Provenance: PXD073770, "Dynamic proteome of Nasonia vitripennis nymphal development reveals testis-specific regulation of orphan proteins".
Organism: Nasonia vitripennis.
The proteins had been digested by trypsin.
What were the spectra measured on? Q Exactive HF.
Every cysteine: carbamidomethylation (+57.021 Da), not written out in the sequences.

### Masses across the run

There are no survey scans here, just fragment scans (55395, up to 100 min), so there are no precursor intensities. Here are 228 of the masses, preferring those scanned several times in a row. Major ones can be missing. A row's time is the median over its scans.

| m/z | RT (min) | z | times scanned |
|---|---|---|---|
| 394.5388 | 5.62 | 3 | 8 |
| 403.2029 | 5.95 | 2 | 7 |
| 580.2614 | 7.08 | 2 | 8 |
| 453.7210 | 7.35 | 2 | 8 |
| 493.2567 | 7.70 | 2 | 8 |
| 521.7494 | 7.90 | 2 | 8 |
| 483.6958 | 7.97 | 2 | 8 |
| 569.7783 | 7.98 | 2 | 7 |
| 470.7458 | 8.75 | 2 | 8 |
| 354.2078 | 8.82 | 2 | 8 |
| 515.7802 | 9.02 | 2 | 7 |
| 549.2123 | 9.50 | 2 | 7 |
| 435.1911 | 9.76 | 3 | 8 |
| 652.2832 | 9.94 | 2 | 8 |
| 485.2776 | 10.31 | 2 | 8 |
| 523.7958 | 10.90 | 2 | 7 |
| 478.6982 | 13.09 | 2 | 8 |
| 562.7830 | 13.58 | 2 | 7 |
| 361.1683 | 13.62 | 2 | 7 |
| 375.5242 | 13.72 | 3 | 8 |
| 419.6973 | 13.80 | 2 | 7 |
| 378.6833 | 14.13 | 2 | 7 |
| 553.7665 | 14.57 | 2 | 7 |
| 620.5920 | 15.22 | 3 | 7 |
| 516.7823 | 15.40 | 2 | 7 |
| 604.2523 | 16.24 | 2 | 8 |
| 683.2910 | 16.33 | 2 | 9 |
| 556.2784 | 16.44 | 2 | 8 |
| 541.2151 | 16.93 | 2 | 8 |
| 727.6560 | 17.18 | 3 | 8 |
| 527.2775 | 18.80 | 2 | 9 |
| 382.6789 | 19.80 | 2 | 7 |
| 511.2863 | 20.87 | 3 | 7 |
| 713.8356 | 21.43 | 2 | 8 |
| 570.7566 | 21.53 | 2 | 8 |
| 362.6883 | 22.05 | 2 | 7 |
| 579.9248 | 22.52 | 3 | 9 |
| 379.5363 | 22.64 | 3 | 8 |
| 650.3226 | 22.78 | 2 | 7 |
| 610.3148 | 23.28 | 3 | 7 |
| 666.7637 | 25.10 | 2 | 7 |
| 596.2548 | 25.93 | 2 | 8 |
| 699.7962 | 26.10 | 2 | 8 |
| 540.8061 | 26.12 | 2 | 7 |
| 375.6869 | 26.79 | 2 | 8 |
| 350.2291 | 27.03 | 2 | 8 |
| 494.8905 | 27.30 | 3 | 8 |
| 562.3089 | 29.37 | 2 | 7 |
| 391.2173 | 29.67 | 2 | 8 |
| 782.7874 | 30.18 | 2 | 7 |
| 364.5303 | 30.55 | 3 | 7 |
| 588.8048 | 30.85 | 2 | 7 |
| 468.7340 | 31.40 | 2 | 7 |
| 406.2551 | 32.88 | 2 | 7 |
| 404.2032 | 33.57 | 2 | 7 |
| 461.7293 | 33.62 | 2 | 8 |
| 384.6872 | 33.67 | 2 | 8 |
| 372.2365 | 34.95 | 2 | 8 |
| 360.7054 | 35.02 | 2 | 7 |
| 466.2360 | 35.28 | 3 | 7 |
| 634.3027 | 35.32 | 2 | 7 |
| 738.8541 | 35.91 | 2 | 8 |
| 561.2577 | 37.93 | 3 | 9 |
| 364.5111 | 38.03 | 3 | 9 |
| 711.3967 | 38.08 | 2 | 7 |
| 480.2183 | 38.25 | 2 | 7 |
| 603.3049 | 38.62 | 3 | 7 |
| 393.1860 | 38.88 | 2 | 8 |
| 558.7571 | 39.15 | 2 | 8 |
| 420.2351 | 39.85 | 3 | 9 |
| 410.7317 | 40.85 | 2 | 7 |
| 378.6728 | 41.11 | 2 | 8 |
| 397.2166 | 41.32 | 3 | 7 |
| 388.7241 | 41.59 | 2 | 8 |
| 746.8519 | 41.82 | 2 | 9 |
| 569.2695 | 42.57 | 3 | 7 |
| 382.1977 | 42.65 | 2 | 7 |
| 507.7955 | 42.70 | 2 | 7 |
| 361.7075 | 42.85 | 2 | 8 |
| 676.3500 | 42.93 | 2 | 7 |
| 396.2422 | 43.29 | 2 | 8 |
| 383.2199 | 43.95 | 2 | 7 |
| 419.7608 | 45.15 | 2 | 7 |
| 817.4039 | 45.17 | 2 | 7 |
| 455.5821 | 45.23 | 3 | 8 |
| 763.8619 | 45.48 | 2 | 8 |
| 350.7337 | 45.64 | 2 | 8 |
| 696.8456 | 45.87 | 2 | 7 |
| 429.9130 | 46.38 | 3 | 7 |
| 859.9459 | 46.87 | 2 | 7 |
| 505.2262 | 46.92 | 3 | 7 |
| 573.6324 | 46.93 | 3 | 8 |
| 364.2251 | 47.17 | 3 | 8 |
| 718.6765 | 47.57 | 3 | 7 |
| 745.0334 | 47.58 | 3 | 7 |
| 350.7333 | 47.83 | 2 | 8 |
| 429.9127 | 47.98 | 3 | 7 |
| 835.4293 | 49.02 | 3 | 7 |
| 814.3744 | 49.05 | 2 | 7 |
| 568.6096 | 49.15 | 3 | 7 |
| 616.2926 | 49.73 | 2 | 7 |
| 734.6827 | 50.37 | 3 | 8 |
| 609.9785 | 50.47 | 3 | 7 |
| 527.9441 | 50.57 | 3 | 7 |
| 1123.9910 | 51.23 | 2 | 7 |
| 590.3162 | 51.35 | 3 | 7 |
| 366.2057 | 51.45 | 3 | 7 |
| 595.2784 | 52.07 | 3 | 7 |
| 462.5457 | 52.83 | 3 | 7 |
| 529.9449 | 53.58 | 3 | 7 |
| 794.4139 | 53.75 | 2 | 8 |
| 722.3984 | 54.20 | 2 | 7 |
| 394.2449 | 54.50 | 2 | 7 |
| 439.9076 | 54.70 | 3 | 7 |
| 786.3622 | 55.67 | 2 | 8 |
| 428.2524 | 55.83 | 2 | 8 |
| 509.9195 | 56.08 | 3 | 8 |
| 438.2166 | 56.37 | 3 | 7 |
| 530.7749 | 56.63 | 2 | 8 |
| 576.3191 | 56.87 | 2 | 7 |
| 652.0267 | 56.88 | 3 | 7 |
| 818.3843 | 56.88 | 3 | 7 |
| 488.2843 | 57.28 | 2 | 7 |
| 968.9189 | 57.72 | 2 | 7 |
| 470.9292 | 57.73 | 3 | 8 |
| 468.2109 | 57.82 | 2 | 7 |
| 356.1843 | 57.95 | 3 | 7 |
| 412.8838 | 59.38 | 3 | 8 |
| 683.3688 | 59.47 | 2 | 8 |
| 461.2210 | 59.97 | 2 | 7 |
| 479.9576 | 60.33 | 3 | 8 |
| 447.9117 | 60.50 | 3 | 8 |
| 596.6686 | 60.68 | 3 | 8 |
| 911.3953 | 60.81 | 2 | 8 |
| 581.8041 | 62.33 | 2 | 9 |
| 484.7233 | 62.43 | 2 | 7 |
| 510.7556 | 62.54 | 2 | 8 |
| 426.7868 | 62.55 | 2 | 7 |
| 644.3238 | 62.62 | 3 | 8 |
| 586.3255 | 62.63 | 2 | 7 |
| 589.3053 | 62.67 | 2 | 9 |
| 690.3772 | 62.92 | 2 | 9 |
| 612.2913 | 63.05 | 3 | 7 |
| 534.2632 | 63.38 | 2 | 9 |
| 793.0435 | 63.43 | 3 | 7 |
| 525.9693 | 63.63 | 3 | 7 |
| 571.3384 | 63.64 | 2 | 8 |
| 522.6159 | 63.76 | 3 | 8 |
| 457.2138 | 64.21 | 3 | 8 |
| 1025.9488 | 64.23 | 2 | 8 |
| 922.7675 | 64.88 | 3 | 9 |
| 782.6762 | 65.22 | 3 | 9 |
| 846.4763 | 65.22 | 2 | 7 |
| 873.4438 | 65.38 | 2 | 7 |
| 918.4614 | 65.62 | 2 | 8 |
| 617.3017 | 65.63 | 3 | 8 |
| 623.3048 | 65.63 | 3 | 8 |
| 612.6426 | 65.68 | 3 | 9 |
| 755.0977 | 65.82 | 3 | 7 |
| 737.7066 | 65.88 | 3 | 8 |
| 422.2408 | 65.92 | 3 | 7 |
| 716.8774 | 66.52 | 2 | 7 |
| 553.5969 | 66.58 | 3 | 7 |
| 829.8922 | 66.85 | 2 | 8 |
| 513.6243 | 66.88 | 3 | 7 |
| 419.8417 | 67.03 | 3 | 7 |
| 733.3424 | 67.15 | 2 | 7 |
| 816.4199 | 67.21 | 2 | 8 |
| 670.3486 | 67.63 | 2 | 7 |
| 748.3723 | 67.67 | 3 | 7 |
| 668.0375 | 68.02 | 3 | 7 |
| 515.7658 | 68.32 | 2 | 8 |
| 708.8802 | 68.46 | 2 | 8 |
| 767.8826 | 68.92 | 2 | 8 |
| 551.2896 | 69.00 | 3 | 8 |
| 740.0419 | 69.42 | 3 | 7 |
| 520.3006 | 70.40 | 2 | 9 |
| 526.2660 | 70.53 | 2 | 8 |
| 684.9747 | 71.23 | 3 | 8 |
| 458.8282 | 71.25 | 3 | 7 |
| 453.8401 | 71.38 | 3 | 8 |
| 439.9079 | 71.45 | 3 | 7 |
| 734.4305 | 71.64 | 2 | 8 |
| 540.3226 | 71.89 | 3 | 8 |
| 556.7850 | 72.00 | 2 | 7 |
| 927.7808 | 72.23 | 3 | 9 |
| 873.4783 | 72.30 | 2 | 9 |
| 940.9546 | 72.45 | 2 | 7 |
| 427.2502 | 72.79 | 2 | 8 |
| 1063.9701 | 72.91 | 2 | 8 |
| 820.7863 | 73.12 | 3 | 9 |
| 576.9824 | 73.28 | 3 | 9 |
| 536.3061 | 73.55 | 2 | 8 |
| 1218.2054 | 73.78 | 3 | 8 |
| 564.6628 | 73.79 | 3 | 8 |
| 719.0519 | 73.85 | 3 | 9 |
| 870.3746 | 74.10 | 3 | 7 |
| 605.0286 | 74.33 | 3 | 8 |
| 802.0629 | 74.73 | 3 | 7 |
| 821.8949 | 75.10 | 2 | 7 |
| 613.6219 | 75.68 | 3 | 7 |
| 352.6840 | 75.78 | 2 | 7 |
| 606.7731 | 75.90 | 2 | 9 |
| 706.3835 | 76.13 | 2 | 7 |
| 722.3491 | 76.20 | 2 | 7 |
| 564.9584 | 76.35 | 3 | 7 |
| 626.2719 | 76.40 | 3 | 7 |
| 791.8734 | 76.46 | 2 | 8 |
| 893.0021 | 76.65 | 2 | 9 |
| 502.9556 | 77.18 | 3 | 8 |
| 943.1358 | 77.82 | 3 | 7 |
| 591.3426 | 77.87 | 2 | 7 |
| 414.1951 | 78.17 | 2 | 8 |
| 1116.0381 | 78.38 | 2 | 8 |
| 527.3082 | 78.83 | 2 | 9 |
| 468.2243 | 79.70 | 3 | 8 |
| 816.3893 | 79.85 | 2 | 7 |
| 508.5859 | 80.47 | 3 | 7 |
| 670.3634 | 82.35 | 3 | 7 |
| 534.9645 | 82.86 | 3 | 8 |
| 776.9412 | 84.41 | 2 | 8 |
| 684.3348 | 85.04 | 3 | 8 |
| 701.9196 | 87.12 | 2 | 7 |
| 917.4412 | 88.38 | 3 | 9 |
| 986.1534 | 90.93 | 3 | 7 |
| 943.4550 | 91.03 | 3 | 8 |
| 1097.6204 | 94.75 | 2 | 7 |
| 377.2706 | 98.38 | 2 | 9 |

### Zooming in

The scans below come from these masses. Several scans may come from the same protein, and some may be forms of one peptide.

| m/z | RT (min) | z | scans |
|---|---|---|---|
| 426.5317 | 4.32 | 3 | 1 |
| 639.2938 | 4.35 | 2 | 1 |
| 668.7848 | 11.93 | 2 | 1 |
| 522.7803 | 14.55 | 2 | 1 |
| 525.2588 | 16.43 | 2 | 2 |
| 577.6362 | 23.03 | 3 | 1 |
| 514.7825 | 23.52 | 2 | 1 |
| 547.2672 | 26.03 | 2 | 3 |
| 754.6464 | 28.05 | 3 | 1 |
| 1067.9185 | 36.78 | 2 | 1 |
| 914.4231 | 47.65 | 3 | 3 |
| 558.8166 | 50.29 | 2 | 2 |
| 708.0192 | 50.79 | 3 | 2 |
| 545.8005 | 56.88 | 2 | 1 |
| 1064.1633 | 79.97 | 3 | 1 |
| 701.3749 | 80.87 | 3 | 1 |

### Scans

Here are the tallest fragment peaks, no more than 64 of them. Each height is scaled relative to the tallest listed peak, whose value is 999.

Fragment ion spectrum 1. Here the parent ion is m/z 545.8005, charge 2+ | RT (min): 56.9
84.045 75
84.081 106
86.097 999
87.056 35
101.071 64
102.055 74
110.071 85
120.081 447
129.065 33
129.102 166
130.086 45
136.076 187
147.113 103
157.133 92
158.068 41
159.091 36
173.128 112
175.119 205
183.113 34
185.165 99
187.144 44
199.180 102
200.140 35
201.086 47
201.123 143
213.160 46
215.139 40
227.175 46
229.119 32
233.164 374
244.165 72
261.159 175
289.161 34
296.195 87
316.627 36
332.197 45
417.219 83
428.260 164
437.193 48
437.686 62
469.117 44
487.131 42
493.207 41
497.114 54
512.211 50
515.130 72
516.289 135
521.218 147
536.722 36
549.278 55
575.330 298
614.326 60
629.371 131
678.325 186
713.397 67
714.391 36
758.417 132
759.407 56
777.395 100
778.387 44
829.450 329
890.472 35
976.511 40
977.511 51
Top hit: LSLVELM(ox)NR
Match confidence: high, 99%
Alternatives: none
From: Uncharacterized protein (A0A7M7HBD0)
Assignments: y1 175.12, y2 289.16, y4 549.28, y5 678.33, y6 777.40, y7 890.47, y8 977.51, b2 201.12, y5-CH4SO 614.33, y6-CH4SO 713.40, b2-H2O 183.11, b3-H2O 296.20, a2 173.13, immonium E-H2O 84.05, immonium L/I 86.10, immonium N 87.06, immonium E 102.06

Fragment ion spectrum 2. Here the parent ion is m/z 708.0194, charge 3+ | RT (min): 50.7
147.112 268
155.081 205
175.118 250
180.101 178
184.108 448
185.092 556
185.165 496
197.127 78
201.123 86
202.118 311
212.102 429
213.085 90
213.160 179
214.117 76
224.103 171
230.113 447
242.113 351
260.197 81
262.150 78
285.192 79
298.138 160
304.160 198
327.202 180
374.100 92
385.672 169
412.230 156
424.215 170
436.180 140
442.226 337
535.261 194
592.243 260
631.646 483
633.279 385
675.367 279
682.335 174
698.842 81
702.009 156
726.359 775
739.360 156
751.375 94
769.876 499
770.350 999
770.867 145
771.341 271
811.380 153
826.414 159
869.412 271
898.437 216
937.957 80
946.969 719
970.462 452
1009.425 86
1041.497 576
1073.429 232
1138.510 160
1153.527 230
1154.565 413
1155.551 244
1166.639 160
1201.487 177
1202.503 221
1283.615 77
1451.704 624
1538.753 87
Top hit: QTPGSLSPAELATVHAEEER
Match confidence: high, 98%
Alternatives: none
From: Uncharacterized protein (A0A7M7HBD0)
Assignments: y1 175.12, y2 304.16, y5 633.28, y6 770.35, y6++ 385.67, y7 869.41, y8 970.46, y9 1041.50, y10 1154.57, y11 1283.62, y13 1451.70, y13++ 726.36, y14 1538.75, y14++ 769.88, y15++ 826.41, y17++ 898.44, y18++ 946.97, y18+++ 631.65, b2 230.11, y18-H2O++ 937.96, b2-H2O 212.10, b2-NH3 213.09, b8-NH3 751.38, a2 202.12, precursor-H2O+++ 702.01, internal PG 155.08, internal SP 185.09, internal SL 201.12, internal PGS-H2O 224.10, internal PGS 242.11, internal PAE 298.14, internal PGSLS 442.23

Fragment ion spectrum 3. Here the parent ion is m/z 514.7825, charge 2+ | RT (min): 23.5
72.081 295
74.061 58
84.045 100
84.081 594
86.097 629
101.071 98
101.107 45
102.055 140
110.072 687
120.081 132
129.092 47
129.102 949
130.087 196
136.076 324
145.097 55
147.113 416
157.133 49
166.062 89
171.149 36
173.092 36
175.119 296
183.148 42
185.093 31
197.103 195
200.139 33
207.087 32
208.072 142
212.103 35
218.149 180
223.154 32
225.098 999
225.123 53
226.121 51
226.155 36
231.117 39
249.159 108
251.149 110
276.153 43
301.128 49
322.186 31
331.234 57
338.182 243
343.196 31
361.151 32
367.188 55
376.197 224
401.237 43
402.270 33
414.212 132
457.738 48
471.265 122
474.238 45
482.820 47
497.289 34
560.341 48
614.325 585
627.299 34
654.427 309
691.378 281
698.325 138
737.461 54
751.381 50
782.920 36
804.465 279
Top hit: SHIMSAALAK
Match confidence: high, 99%
Alternatives: none
From: Uncharacterized protein (A0A7M7HBD0)
Assignments: y1 147.11, y2 218.15, y3 331.23, y4 402.27, y6 560.34, y7 691.38, y8 804.47, y9++ 471.27, b2 225.10, b3 338.18, b7 698.33, y1-H2O 129.10, y1-NH3 130.09, y2-H2O 200.14, b2-H2O 207.09, a2 197.10, internal HI-CO 223.15, internal HI 251.15, internal SAAL 343.20, internal MSAA 361.15, immonium K-NH3 84.08, immonium L/I 86.10, immonium K 101.11, immonium H 110.07

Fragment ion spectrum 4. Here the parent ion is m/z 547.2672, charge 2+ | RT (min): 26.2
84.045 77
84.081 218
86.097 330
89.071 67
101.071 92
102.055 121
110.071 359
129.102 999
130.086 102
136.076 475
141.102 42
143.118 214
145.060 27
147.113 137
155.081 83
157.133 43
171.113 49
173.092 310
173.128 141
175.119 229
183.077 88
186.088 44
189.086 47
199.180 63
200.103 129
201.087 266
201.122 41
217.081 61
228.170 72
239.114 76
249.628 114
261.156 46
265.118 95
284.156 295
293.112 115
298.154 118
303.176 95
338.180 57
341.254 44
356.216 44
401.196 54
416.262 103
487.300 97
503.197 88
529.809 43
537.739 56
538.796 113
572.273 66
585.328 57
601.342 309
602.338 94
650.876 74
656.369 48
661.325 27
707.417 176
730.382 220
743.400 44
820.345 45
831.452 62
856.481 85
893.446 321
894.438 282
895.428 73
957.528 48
Top hit: AEYENAIQR
Match confidence: high, 99%
Alternatives: none
From: Uncharacterized protein (A0A7M7HBD0)
Assignments: y1 175.12, y2 303.18, y3 416.26, y4 487.30, y5 601.34, y6 730.38, y7 893.45, b2 201.09, b2-H2O 183.08, a2 173.09, immonium E-H2O 84.05, immonium L/I 86.10, immonium Q 101.07, immonium E 102.06, immonium Y 136.08

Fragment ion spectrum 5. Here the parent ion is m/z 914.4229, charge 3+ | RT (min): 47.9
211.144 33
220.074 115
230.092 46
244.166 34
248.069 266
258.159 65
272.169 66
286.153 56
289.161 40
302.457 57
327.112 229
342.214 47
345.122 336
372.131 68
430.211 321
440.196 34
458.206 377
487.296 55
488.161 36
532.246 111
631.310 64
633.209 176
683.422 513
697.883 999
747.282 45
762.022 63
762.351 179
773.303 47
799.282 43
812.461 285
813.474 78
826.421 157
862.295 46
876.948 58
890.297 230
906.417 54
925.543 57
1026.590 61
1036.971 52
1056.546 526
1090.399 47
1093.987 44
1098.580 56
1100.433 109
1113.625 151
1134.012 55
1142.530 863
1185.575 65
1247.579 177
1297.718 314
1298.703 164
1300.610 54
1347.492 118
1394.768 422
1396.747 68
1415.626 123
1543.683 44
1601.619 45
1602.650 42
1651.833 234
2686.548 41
Top hit: CSPIPNCCTPCPPSSTIEPVSKPR
Match confidence: high, 99%
Alternatives: none
From: Uncharacterized protein (A0A7M7HBD0)
Assignments: y2 272.17, y4 487.30, y6 683.42, y6++ 342.21, y7 812.46, y8 925.54, y9 1026.59, y10 1113.63, y12 1297.72, y13 1394.77, y13++ 697.88, y15 1651.83, y15++ 826.42, y16++ 876.95, y18++ 1036.97, y19++ 1093.99, y20++ 1142.53, y22++ 1247.58, b2 248.07, b3 345.12, b4 458.21, b9 1090.40, b11 1347.49, y20-NH3++ 1134.01, b3-H2O 327.11, b4-H2O 440.20, a2 220.07, a4 430.21, internal PI 211.14, internal PNC 372.13, internal PNCCT 633.21
Likely also present: WVQDDEPSGAIVQDNR (2+, m/z 914.93): b2 286.15, y2 289.16, y4 532.25, y5 631.31, b6 773.30, y11 1185.58, y12 1300.61, y13 1415.63, y14 1543.68

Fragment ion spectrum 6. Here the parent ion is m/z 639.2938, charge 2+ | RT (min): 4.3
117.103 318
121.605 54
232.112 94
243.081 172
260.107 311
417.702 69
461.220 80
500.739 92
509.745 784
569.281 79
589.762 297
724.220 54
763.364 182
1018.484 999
Top hit: VCPSAGHHQER
Match confidence: high, 99%
Alternatives: none
From: Uncharacterized protein (A0A7M7HBD0)
Assignments: y4 569.28, y6 763.36, y7++ 417.70, y8++ 461.22, y9 1018.48, y9++ 509.75, y10++ 589.76, b2 260.11, y9-H2O++ 500.74, a2 232.11

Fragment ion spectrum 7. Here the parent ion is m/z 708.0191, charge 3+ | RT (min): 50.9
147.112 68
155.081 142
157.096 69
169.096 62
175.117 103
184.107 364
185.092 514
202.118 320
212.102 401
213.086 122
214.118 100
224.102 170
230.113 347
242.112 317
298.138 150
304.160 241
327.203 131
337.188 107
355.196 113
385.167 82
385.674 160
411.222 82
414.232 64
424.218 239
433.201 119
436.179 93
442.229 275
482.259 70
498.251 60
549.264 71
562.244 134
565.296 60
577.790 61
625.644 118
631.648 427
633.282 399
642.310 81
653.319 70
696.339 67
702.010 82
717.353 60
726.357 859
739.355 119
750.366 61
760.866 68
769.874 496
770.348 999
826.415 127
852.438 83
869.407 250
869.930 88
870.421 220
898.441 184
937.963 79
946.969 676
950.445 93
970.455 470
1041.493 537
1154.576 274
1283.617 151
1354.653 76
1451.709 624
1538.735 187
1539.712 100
The same precursor as scan 2 and at about the same time. The peaks in common include scan 2's y13, y13++, y14, y14++, y15++, y17++, y18++ and y18+++.
Top hit: QTPGSLSPAELATVHAEEER
Match confidence: high, 99%
Alternatives: none
From: Uncharacterized protein (A0A7M7HBD0)
Assignments: y1 175.12, y2 304.16, y3 433.20, y4 562.24, y5 633.28, y6++ 385.67, y7 869.41, y8 970.46, y9 1041.49, y10 1154.58, y10++ 577.79, y11 1283.62, y11++ 642.31, y12 1354.65, y13 1451.71, y13++ 726.36, y14 1538.74, y14++ 769.87, y15++ 826.42, y16++ 869.93, y17++ 898.44, y18++ 946.97, y18+++ 631.65, b2 230.11, y13-H2O++ 717.35, y14-H2O++ 760.87, y18-H2O++ 937.96, b2-H2O 212.10, b2-NH3 213.09, b7-H2O 653.32, b10-H2O 950.45, a2 202.12, precursor-H2O+++ 702.01, internal PG 155.08, internal SP-CO 157.10, internal PA 169.10, internal SP 185.09, internal PGS-H2O 224.10, internal PGS 242.11, internal PAE 298.14, internal PGSL 355.20, internal SPAE 385.17, internal PAEL 411.22, internal PGSLS 442.23, internal PAELA 482.26

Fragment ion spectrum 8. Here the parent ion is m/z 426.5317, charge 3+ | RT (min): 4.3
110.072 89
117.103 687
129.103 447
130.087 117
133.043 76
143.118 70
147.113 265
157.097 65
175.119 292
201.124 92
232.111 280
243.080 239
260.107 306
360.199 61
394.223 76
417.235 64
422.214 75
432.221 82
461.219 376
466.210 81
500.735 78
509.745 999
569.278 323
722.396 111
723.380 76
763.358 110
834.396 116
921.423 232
Same neutral mass as scan 6, at another charge and at about the same time. Recurring here: scan 6's b2, y4, y6, y8++ and y9++.
Top hit: VCPSAGHHQER
Match confidence: high, 99%
Alternatives: none
From: Uncharacterized protein (A0A7M7HBD0)
Assignments: y1 175.12, y3 432.22, y4 569.28, y6 763.36, y7 834.40, y8 921.42, y8++ 461.22, y9++ 509.75, b2 260.11, y9-H2O++ 500.74, a2 232.11, immonium H 110.07, immonium C(cam) 133.04

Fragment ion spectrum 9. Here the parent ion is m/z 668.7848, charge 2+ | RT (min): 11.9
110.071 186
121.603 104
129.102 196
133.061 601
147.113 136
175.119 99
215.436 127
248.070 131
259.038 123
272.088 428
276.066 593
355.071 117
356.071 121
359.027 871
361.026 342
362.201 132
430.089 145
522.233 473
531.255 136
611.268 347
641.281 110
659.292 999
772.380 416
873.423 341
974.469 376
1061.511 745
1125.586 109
Top hit: DCSTTLHCGGTK
Match confidence: high, 99%
Alternatives: none
From: Uncharacterized protein (A0A7M7HBD0)
Assignments: y1 147.11, y4 362.20, y5 522.23, y6 659.29, y7 772.38, y8 873.42, y9 974.47, y10 1061.51, y10++ 531.26, y11++ 611.27, b2 276.07, y1-H2O 129.10, y6-H2O 641.28, a2 248.07, immonium H 110.07

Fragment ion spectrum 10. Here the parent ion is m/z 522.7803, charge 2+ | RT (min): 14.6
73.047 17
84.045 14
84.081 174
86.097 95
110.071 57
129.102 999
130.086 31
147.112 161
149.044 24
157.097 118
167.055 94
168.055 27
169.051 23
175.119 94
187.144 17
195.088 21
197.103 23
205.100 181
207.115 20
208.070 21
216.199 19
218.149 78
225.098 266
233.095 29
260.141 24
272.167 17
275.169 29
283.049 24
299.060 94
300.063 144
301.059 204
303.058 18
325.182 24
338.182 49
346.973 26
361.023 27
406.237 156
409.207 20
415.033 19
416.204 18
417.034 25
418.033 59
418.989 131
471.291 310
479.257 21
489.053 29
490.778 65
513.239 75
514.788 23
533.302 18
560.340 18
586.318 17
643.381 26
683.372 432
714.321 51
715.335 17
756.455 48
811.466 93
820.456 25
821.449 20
Compared with scan 3, the neutral mass is about 16.00 Da heavier. The peaks in common include scan 3's b2, b3, y1, y2 and y6. Moved by the same mass, divided by the ion's charge: that scan's b7 to 714.32, y8 to 820.46, y9++ to 479.26.
Top hit: SHIM(ox)SAALAK
Match confidence: fairly high, 95%
Alternatives: none
From: Uncharacterized protein (A0A7M7HBD0)
Assignments: y1 147.11, y2 218.15, y6 560.34, y8 820.46, y9++ 479.26, b2 225.10, b3 338.18, b7 714.32, y1-H2O 129.10, y1-NH3 130.09, y8-CH4SO 756.46, a2 197.10, precursor-CH4SO++ 490.78, immonium K-NH3 84.08, immonium L/I 86.10, immonium H 110.07

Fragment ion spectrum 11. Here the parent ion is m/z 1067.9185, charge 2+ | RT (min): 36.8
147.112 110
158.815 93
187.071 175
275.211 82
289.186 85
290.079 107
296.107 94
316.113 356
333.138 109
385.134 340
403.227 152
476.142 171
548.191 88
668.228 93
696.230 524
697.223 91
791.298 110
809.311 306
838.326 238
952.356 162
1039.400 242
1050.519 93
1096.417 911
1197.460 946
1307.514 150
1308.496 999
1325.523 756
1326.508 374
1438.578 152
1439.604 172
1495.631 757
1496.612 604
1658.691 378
Top hit: DAECYGIQTGSNCCDNAAK with an M+1 precursor
Match confidence: high, 99%
Alternatives: none
From: Uncharacterized protein (A0A7M7HBD0)
Assignments: y1 147.11, y3 289.19, y4 403.23, y7 838.33, y8 952.36, y9 1039.40, y10 1096.42, y11 1197.46, y12 1325.52, y13 1438.58, y14 1495.63, y15 1658.69, b2 187.07, b3 316.11, b4 476.14, b6 696.23, b7 809.31, y12-H2O 1307.51, y12-NH3 1308.50, b7-H2O 791.30, internal EC 290.08

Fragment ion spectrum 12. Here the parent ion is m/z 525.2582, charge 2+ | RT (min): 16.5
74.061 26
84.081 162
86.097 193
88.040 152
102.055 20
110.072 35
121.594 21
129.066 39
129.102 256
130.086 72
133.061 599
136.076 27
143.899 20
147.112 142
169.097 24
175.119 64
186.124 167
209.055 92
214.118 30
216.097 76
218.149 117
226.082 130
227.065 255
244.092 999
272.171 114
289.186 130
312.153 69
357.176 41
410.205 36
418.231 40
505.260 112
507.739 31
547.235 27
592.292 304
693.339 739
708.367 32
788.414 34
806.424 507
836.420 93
Top hit: DQLTSSEAAK
Match confidence: high, 99%
Alternatives: none
From: Uncharacterized protein (A0A7M7HBD0)
Assignments: y1 147.11, y2 218.15, y3 289.19, y4 418.23, y5 505.26, y6 592.29, y7 693.34, y8 806.42, b2 244.09, b3 357.18, y1-H2O 129.10, y1-NH3 130.09, y8-H2O 788.41, b2-H2O 226.08, b2-NH3 227.07, a1 88.04, a2 216.10, immonium T 74.06, immonium K-NH3 84.08, immonium L/I 86.10, immonium E 102.06

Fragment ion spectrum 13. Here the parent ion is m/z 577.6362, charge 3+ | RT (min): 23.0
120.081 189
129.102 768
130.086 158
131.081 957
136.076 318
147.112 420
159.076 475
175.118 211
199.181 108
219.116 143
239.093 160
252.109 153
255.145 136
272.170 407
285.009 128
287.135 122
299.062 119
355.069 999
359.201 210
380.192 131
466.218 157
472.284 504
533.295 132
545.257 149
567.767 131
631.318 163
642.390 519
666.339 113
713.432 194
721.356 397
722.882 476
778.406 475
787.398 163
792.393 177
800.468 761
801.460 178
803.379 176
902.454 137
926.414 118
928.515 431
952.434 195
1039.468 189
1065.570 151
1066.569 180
Top hit: SAQLEHHQSAGLISPR
Match confidence: high, 99%
Alternatives: none
From: Uncharacterized protein (A0A7M7HBD0)
Assignments: y1 175.12, y2 272.17, y3 359.20, y4 472.28, y6 642.39, y7 713.43, y8 800.47, y9 928.52, y10 1065.57, y10++ 533.30, y12++ 666.34, y13++ 722.88, b2 159.08, b3 287.14, b7 803.38, b8++ 466.22, b10++ 545.26, y2-NH3 255.15, y14-NH3++ 778.41, b14-H2O++ 721.36, a2 131.08, internal LEH 380.19, y10 13C 1066.57

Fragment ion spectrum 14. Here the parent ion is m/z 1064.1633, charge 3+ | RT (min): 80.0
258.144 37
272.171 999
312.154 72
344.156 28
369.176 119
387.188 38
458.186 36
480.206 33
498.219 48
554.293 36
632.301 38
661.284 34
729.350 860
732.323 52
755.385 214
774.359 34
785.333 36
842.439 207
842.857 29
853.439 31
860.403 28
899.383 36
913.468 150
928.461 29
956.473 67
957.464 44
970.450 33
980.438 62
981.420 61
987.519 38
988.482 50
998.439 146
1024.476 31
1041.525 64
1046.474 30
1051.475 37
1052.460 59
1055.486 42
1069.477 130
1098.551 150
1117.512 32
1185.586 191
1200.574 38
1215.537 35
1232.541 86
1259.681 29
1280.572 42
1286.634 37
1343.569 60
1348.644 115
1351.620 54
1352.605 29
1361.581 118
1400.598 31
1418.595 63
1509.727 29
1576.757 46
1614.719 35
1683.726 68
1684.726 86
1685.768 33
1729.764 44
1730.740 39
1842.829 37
Top hit: SGLEGPEDNVAYEGPVDLYSGQALPSTGDPR
Match confidence: high, 99%
Alternatives: none
From: Uncharacterized protein (A0A7M7HBD0)
Assignments: y2 272.17, y6 632.30, y7 729.35, y8 842.44, y9 913.47, y10 1041.53, y11 1098.55, y12 1185.59, y13 1348.64, y15 1576.76, b3 258.14, b4 387.19, b8 785.33, b9 899.38, b10 998.44, b11 1069.48, b12 1232.54, b13 1361.58, b14 1418.60, b16 1614.72, b17 1729.76, b18 1842.83, b4-H2O 369.18, b10-H2O 980.44, b10-NH3 981.42, b11-H2O 1051.48, b11-NH3 1052.46, b13-H2O 1343.57, b14-H2O 1400.60, a10 970.45, internal PVD 312.15, internal SGQA 344.16, internal EDNV 458.19

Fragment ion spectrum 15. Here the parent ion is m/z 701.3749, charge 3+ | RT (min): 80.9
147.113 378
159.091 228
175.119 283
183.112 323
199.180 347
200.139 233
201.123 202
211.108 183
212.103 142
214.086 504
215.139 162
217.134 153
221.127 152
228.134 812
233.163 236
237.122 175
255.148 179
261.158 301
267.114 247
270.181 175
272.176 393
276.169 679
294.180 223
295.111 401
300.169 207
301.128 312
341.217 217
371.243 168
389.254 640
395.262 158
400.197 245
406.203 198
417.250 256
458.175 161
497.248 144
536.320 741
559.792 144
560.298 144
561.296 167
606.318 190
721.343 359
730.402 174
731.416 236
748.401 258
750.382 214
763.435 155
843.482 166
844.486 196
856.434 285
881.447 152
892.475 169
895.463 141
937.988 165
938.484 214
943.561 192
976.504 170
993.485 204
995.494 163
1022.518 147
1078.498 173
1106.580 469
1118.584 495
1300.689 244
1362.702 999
Top hit: LNLVYHPFPEENIFLTR
Match confidence: high, 99%
Alternatives: none
From: Small ribosomal subunit protein uS15m (100119955, A0A7M7G4E5)
Assignments: y1 175.12, y2 276.17, y3 389.25, y4 536.32, y6 763.44, y7 892.48, y9 1118.58, y9++ 559.79, y11 1362.70, y12++ 750.38, y14++ 881.45, y15++ 937.99, b2 228.13, b3 341.22, y3-H2O 371.24, b2-NH3 211.11, a2 200.14, internal VYH 400.20, internal VYHP 497.25, y9++ 13C 560.30, y15++ 13C 938.48
Likely also present: EHAPSIIFMDEIDSIGSSR (3+, m/z 702.01): y4 406.20, y6 606.32, y7 721.34, b7 748.40, b8 895.46, y10 1078.50

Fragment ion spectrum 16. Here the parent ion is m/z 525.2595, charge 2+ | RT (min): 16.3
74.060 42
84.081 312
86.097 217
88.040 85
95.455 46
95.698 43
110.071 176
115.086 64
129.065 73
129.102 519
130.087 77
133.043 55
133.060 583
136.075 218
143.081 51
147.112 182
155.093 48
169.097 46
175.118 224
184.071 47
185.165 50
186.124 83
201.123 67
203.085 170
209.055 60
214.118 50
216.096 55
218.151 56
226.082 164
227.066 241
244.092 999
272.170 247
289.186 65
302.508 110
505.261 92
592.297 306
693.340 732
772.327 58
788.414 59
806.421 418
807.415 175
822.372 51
The same precursor as scan 12 and at about the same time. Recurring here: that scan's b2, y1, y2, y3, y5, y6, y7 and y8.
Top hit: DQLTSSEAAK
Match confidence: high, 99%
Alternatives: none
From: Uncharacterized protein (A0A7M7HBD0)
Assignments: y1 147.11, y2 218.15, y3 289.19, y5 505.26, y6 592.30, y7 693.34, y8 806.42, b2 244.09, y1-H2O 129.10, y1-NH3 130.09, y2-NH3 201.12, y8-H2O 788.41, b2-H2O 226.08, b2-NH3 227.07, a1 88.04, a2 216.10, internal AA-CO 115.09, internal AA 143.08, immonium T 74.06, immonium K-NH3 84.08, immonium L/I 86.10

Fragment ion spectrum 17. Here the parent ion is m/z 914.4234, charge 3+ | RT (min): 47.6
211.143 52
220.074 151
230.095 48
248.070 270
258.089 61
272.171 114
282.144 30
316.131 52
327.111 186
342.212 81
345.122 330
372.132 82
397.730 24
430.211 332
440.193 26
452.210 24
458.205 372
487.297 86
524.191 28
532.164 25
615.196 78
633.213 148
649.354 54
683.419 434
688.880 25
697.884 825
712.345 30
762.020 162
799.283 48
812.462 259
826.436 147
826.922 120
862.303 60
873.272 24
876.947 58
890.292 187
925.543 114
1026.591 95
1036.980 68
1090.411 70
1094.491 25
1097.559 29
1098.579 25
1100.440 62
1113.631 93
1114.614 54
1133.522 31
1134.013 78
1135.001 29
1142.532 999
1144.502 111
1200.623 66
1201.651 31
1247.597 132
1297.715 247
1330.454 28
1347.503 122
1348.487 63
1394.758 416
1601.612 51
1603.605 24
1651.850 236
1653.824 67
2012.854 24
The same precursor as scan 5 and at about the same time. Recurring here: that scan's y13, y13++, y15, y15++, y16++, y18++, y20++ and y22++.
Top hit: CSPIPNCCTPCPPSSTIEPVSKPR
Match confidence: high, 99%
Alternatives: none
From: Uncharacterized protein (A0A7M7HBD0)
Assignments: y2 272.17, y4 487.30, y6 683.42, y6++ 342.21, y7 812.46, y8 925.54, y9 1026.59, y10 1113.63, y12 1297.72, y12++ 649.35, y13 1394.76, y13++ 697.88, y15 1651.85, y15++ 826.44, y16++ 876.95, y18++ 1036.98, y20++ 1142.53, y22++ 1247.60, b2 248.07, b3 345.12, b4 458.21, b9 1090.41, b11 1347.50, y7-H2O++ 397.73, y13-H2O++ 688.88, y20-H2O++ 1133.52, y20-NH3++ 1134.01, b3-H2O 327.11, b4-H2O 440.19, b11-NH3 1330.45, a2 220.07, a4 430.21, internal PI 211.14, internal PC-CO 230.10, internal PC 258.09, internal PPS 282.14, internal PNC 372.13, internal PNCC 532.16, internal PNCCT 633.21

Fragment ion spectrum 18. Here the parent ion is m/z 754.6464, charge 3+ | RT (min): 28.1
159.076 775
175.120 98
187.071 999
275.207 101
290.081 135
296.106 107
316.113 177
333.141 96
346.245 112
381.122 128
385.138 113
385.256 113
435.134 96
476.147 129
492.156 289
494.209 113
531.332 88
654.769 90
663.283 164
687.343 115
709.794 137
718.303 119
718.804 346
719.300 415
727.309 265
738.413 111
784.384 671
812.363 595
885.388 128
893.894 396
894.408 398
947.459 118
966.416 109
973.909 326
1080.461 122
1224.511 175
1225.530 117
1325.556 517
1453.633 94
Top hit: DAECYGIQTGSNCCDNAAKK
Match confidence: high, 99%
Alternatives: none
From: Uncharacterized protein (A0A7M7HBD0)
Assignments: y2 275.21, y3 346.25, y5 531.33, y8 966.42, y9 1080.46, y11 1224.51, y12 1325.56, y12++ 663.28, y13 1453.63, y13++ 727.31, y15++ 812.36, y16++ 893.89, y17++ 973.91, b2 187.07, b3 316.11, b4 476.15, y12-NH3++ 654.77, y13-H2O++ 718.30, y13-NH3++ 718.80, y16-NH3++ 885.39, a2 159.08, internal EC 290.08, internal CYG 381.12, internal CYGI 494.21, y13-NH3++ 13C 719.30

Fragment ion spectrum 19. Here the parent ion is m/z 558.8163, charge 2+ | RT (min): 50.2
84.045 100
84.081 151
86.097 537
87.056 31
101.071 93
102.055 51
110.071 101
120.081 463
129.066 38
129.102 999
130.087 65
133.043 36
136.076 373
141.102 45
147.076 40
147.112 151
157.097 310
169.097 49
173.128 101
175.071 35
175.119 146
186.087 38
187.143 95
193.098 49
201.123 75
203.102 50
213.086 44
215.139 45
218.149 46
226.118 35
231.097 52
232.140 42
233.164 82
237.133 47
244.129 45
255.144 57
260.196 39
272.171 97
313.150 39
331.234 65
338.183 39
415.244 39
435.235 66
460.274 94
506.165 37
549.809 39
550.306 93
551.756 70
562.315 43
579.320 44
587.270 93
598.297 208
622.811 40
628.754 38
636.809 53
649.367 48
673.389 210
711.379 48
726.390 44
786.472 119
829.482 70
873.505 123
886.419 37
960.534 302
Top hit: GVSSLNVEALK
Match confidence: high, 99%
Alternatives: none
From: Uncharacterized protein (A0A7M7HBD0)
Assignments: y1 147.11, y2 260.20, y3 331.23, y4 460.27, y6 673.39, y7 786.47, y8 873.51, y9 960.53, b2 157.10, b3 244.13, y1-NH3 130.09, b3-H2O 226.12, b4-H2O 313.15, a2 129.10, precursor-H2O++ 549.81, precursor-NH3++ 550.31, internal SS-CO 147.08, internal SL-CO 173.13, internal SS 175.07, internal SL 201.12, immonium E-H2O 84.05, immonium K-NH3 84.08, immonium L/I 86.10, immonium N 87.06, immonium E 102.06

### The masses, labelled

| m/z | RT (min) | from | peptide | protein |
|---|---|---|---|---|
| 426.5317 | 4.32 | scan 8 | VCPSAGHHQER | Uncharacterized protein (A0A7M7HBD0) |
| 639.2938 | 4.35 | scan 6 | VCPSAGHHQER | Uncharacterized protein (A0A7M7HBD0) |
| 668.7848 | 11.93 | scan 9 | DCSTTLHCGGTK | Uncharacterized protein (A0A7M7HBD0) |
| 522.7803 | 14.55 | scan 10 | SHIM(ox)SAALAK | Uncharacterized protein (A0A7M7HBD0) |
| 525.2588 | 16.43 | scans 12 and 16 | DQLTSSEAAK | Uncharacterized protein (A0A7M7HBD0) |
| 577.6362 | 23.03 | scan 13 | SAQLEHHQSAGLISPR | Uncharacterized protein (A0A7M7HBD0) |
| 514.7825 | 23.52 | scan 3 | SHIMSAALAK | Uncharacterized protein (A0A7M7HBD0) |
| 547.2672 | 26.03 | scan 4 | AEYENAIQR | Uncharacterized protein (A0A7M7HBD0) |
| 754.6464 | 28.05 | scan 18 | DAECYGIQTGSNCCDNAAKK | Uncharacterized protein (A0A7M7HBD0) |
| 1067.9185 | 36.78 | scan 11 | DAECYGIQTGSNCCDNAAK with an M+1 precursor | Uncharacterized protein (A0A7M7HBD0) |
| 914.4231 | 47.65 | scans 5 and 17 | CSPIPNCCTPCPPSSTIEPVSKPR | Uncharacterized protein (A0A7M7HBD0) |
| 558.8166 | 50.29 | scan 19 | GVSSLNVEALK | Uncharacterized protein (A0A7M7HBD0) |
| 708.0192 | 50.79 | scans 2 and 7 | QTPGSLSPAELATVHAEEER | Uncharacterized protein (A0A7M7HBD0) |
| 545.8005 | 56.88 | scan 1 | LSLVELM(ox)NR | Uncharacterized protein (A0A7M7HBD0) |
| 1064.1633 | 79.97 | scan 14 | SGLEGPEDNVAYEGPVDLYSGQALPSTGDPR | Uncharacterized protein (A0A7M7HBD0) |
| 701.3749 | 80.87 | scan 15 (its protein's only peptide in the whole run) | LNLVYHPFPEENIFLTR | Small ribosomal subunit protein uS15m (A0A7M7G4E5) (rests on one peptide) |

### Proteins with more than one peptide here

- Scans 1, 2, 3, 4, 5, 6, 7, 8, 9, 10, 11, 12, 13, 14, 16, 17, 18 and 19: 13 peptides of Uncharacterized protein (A0A7M7HBD0). These scans cover residues 195-225, 257-265, 310-319, 370-385, 390-419, 446-454, 459-469, 473-508, 551-561 and 579-598 of its 618 residues.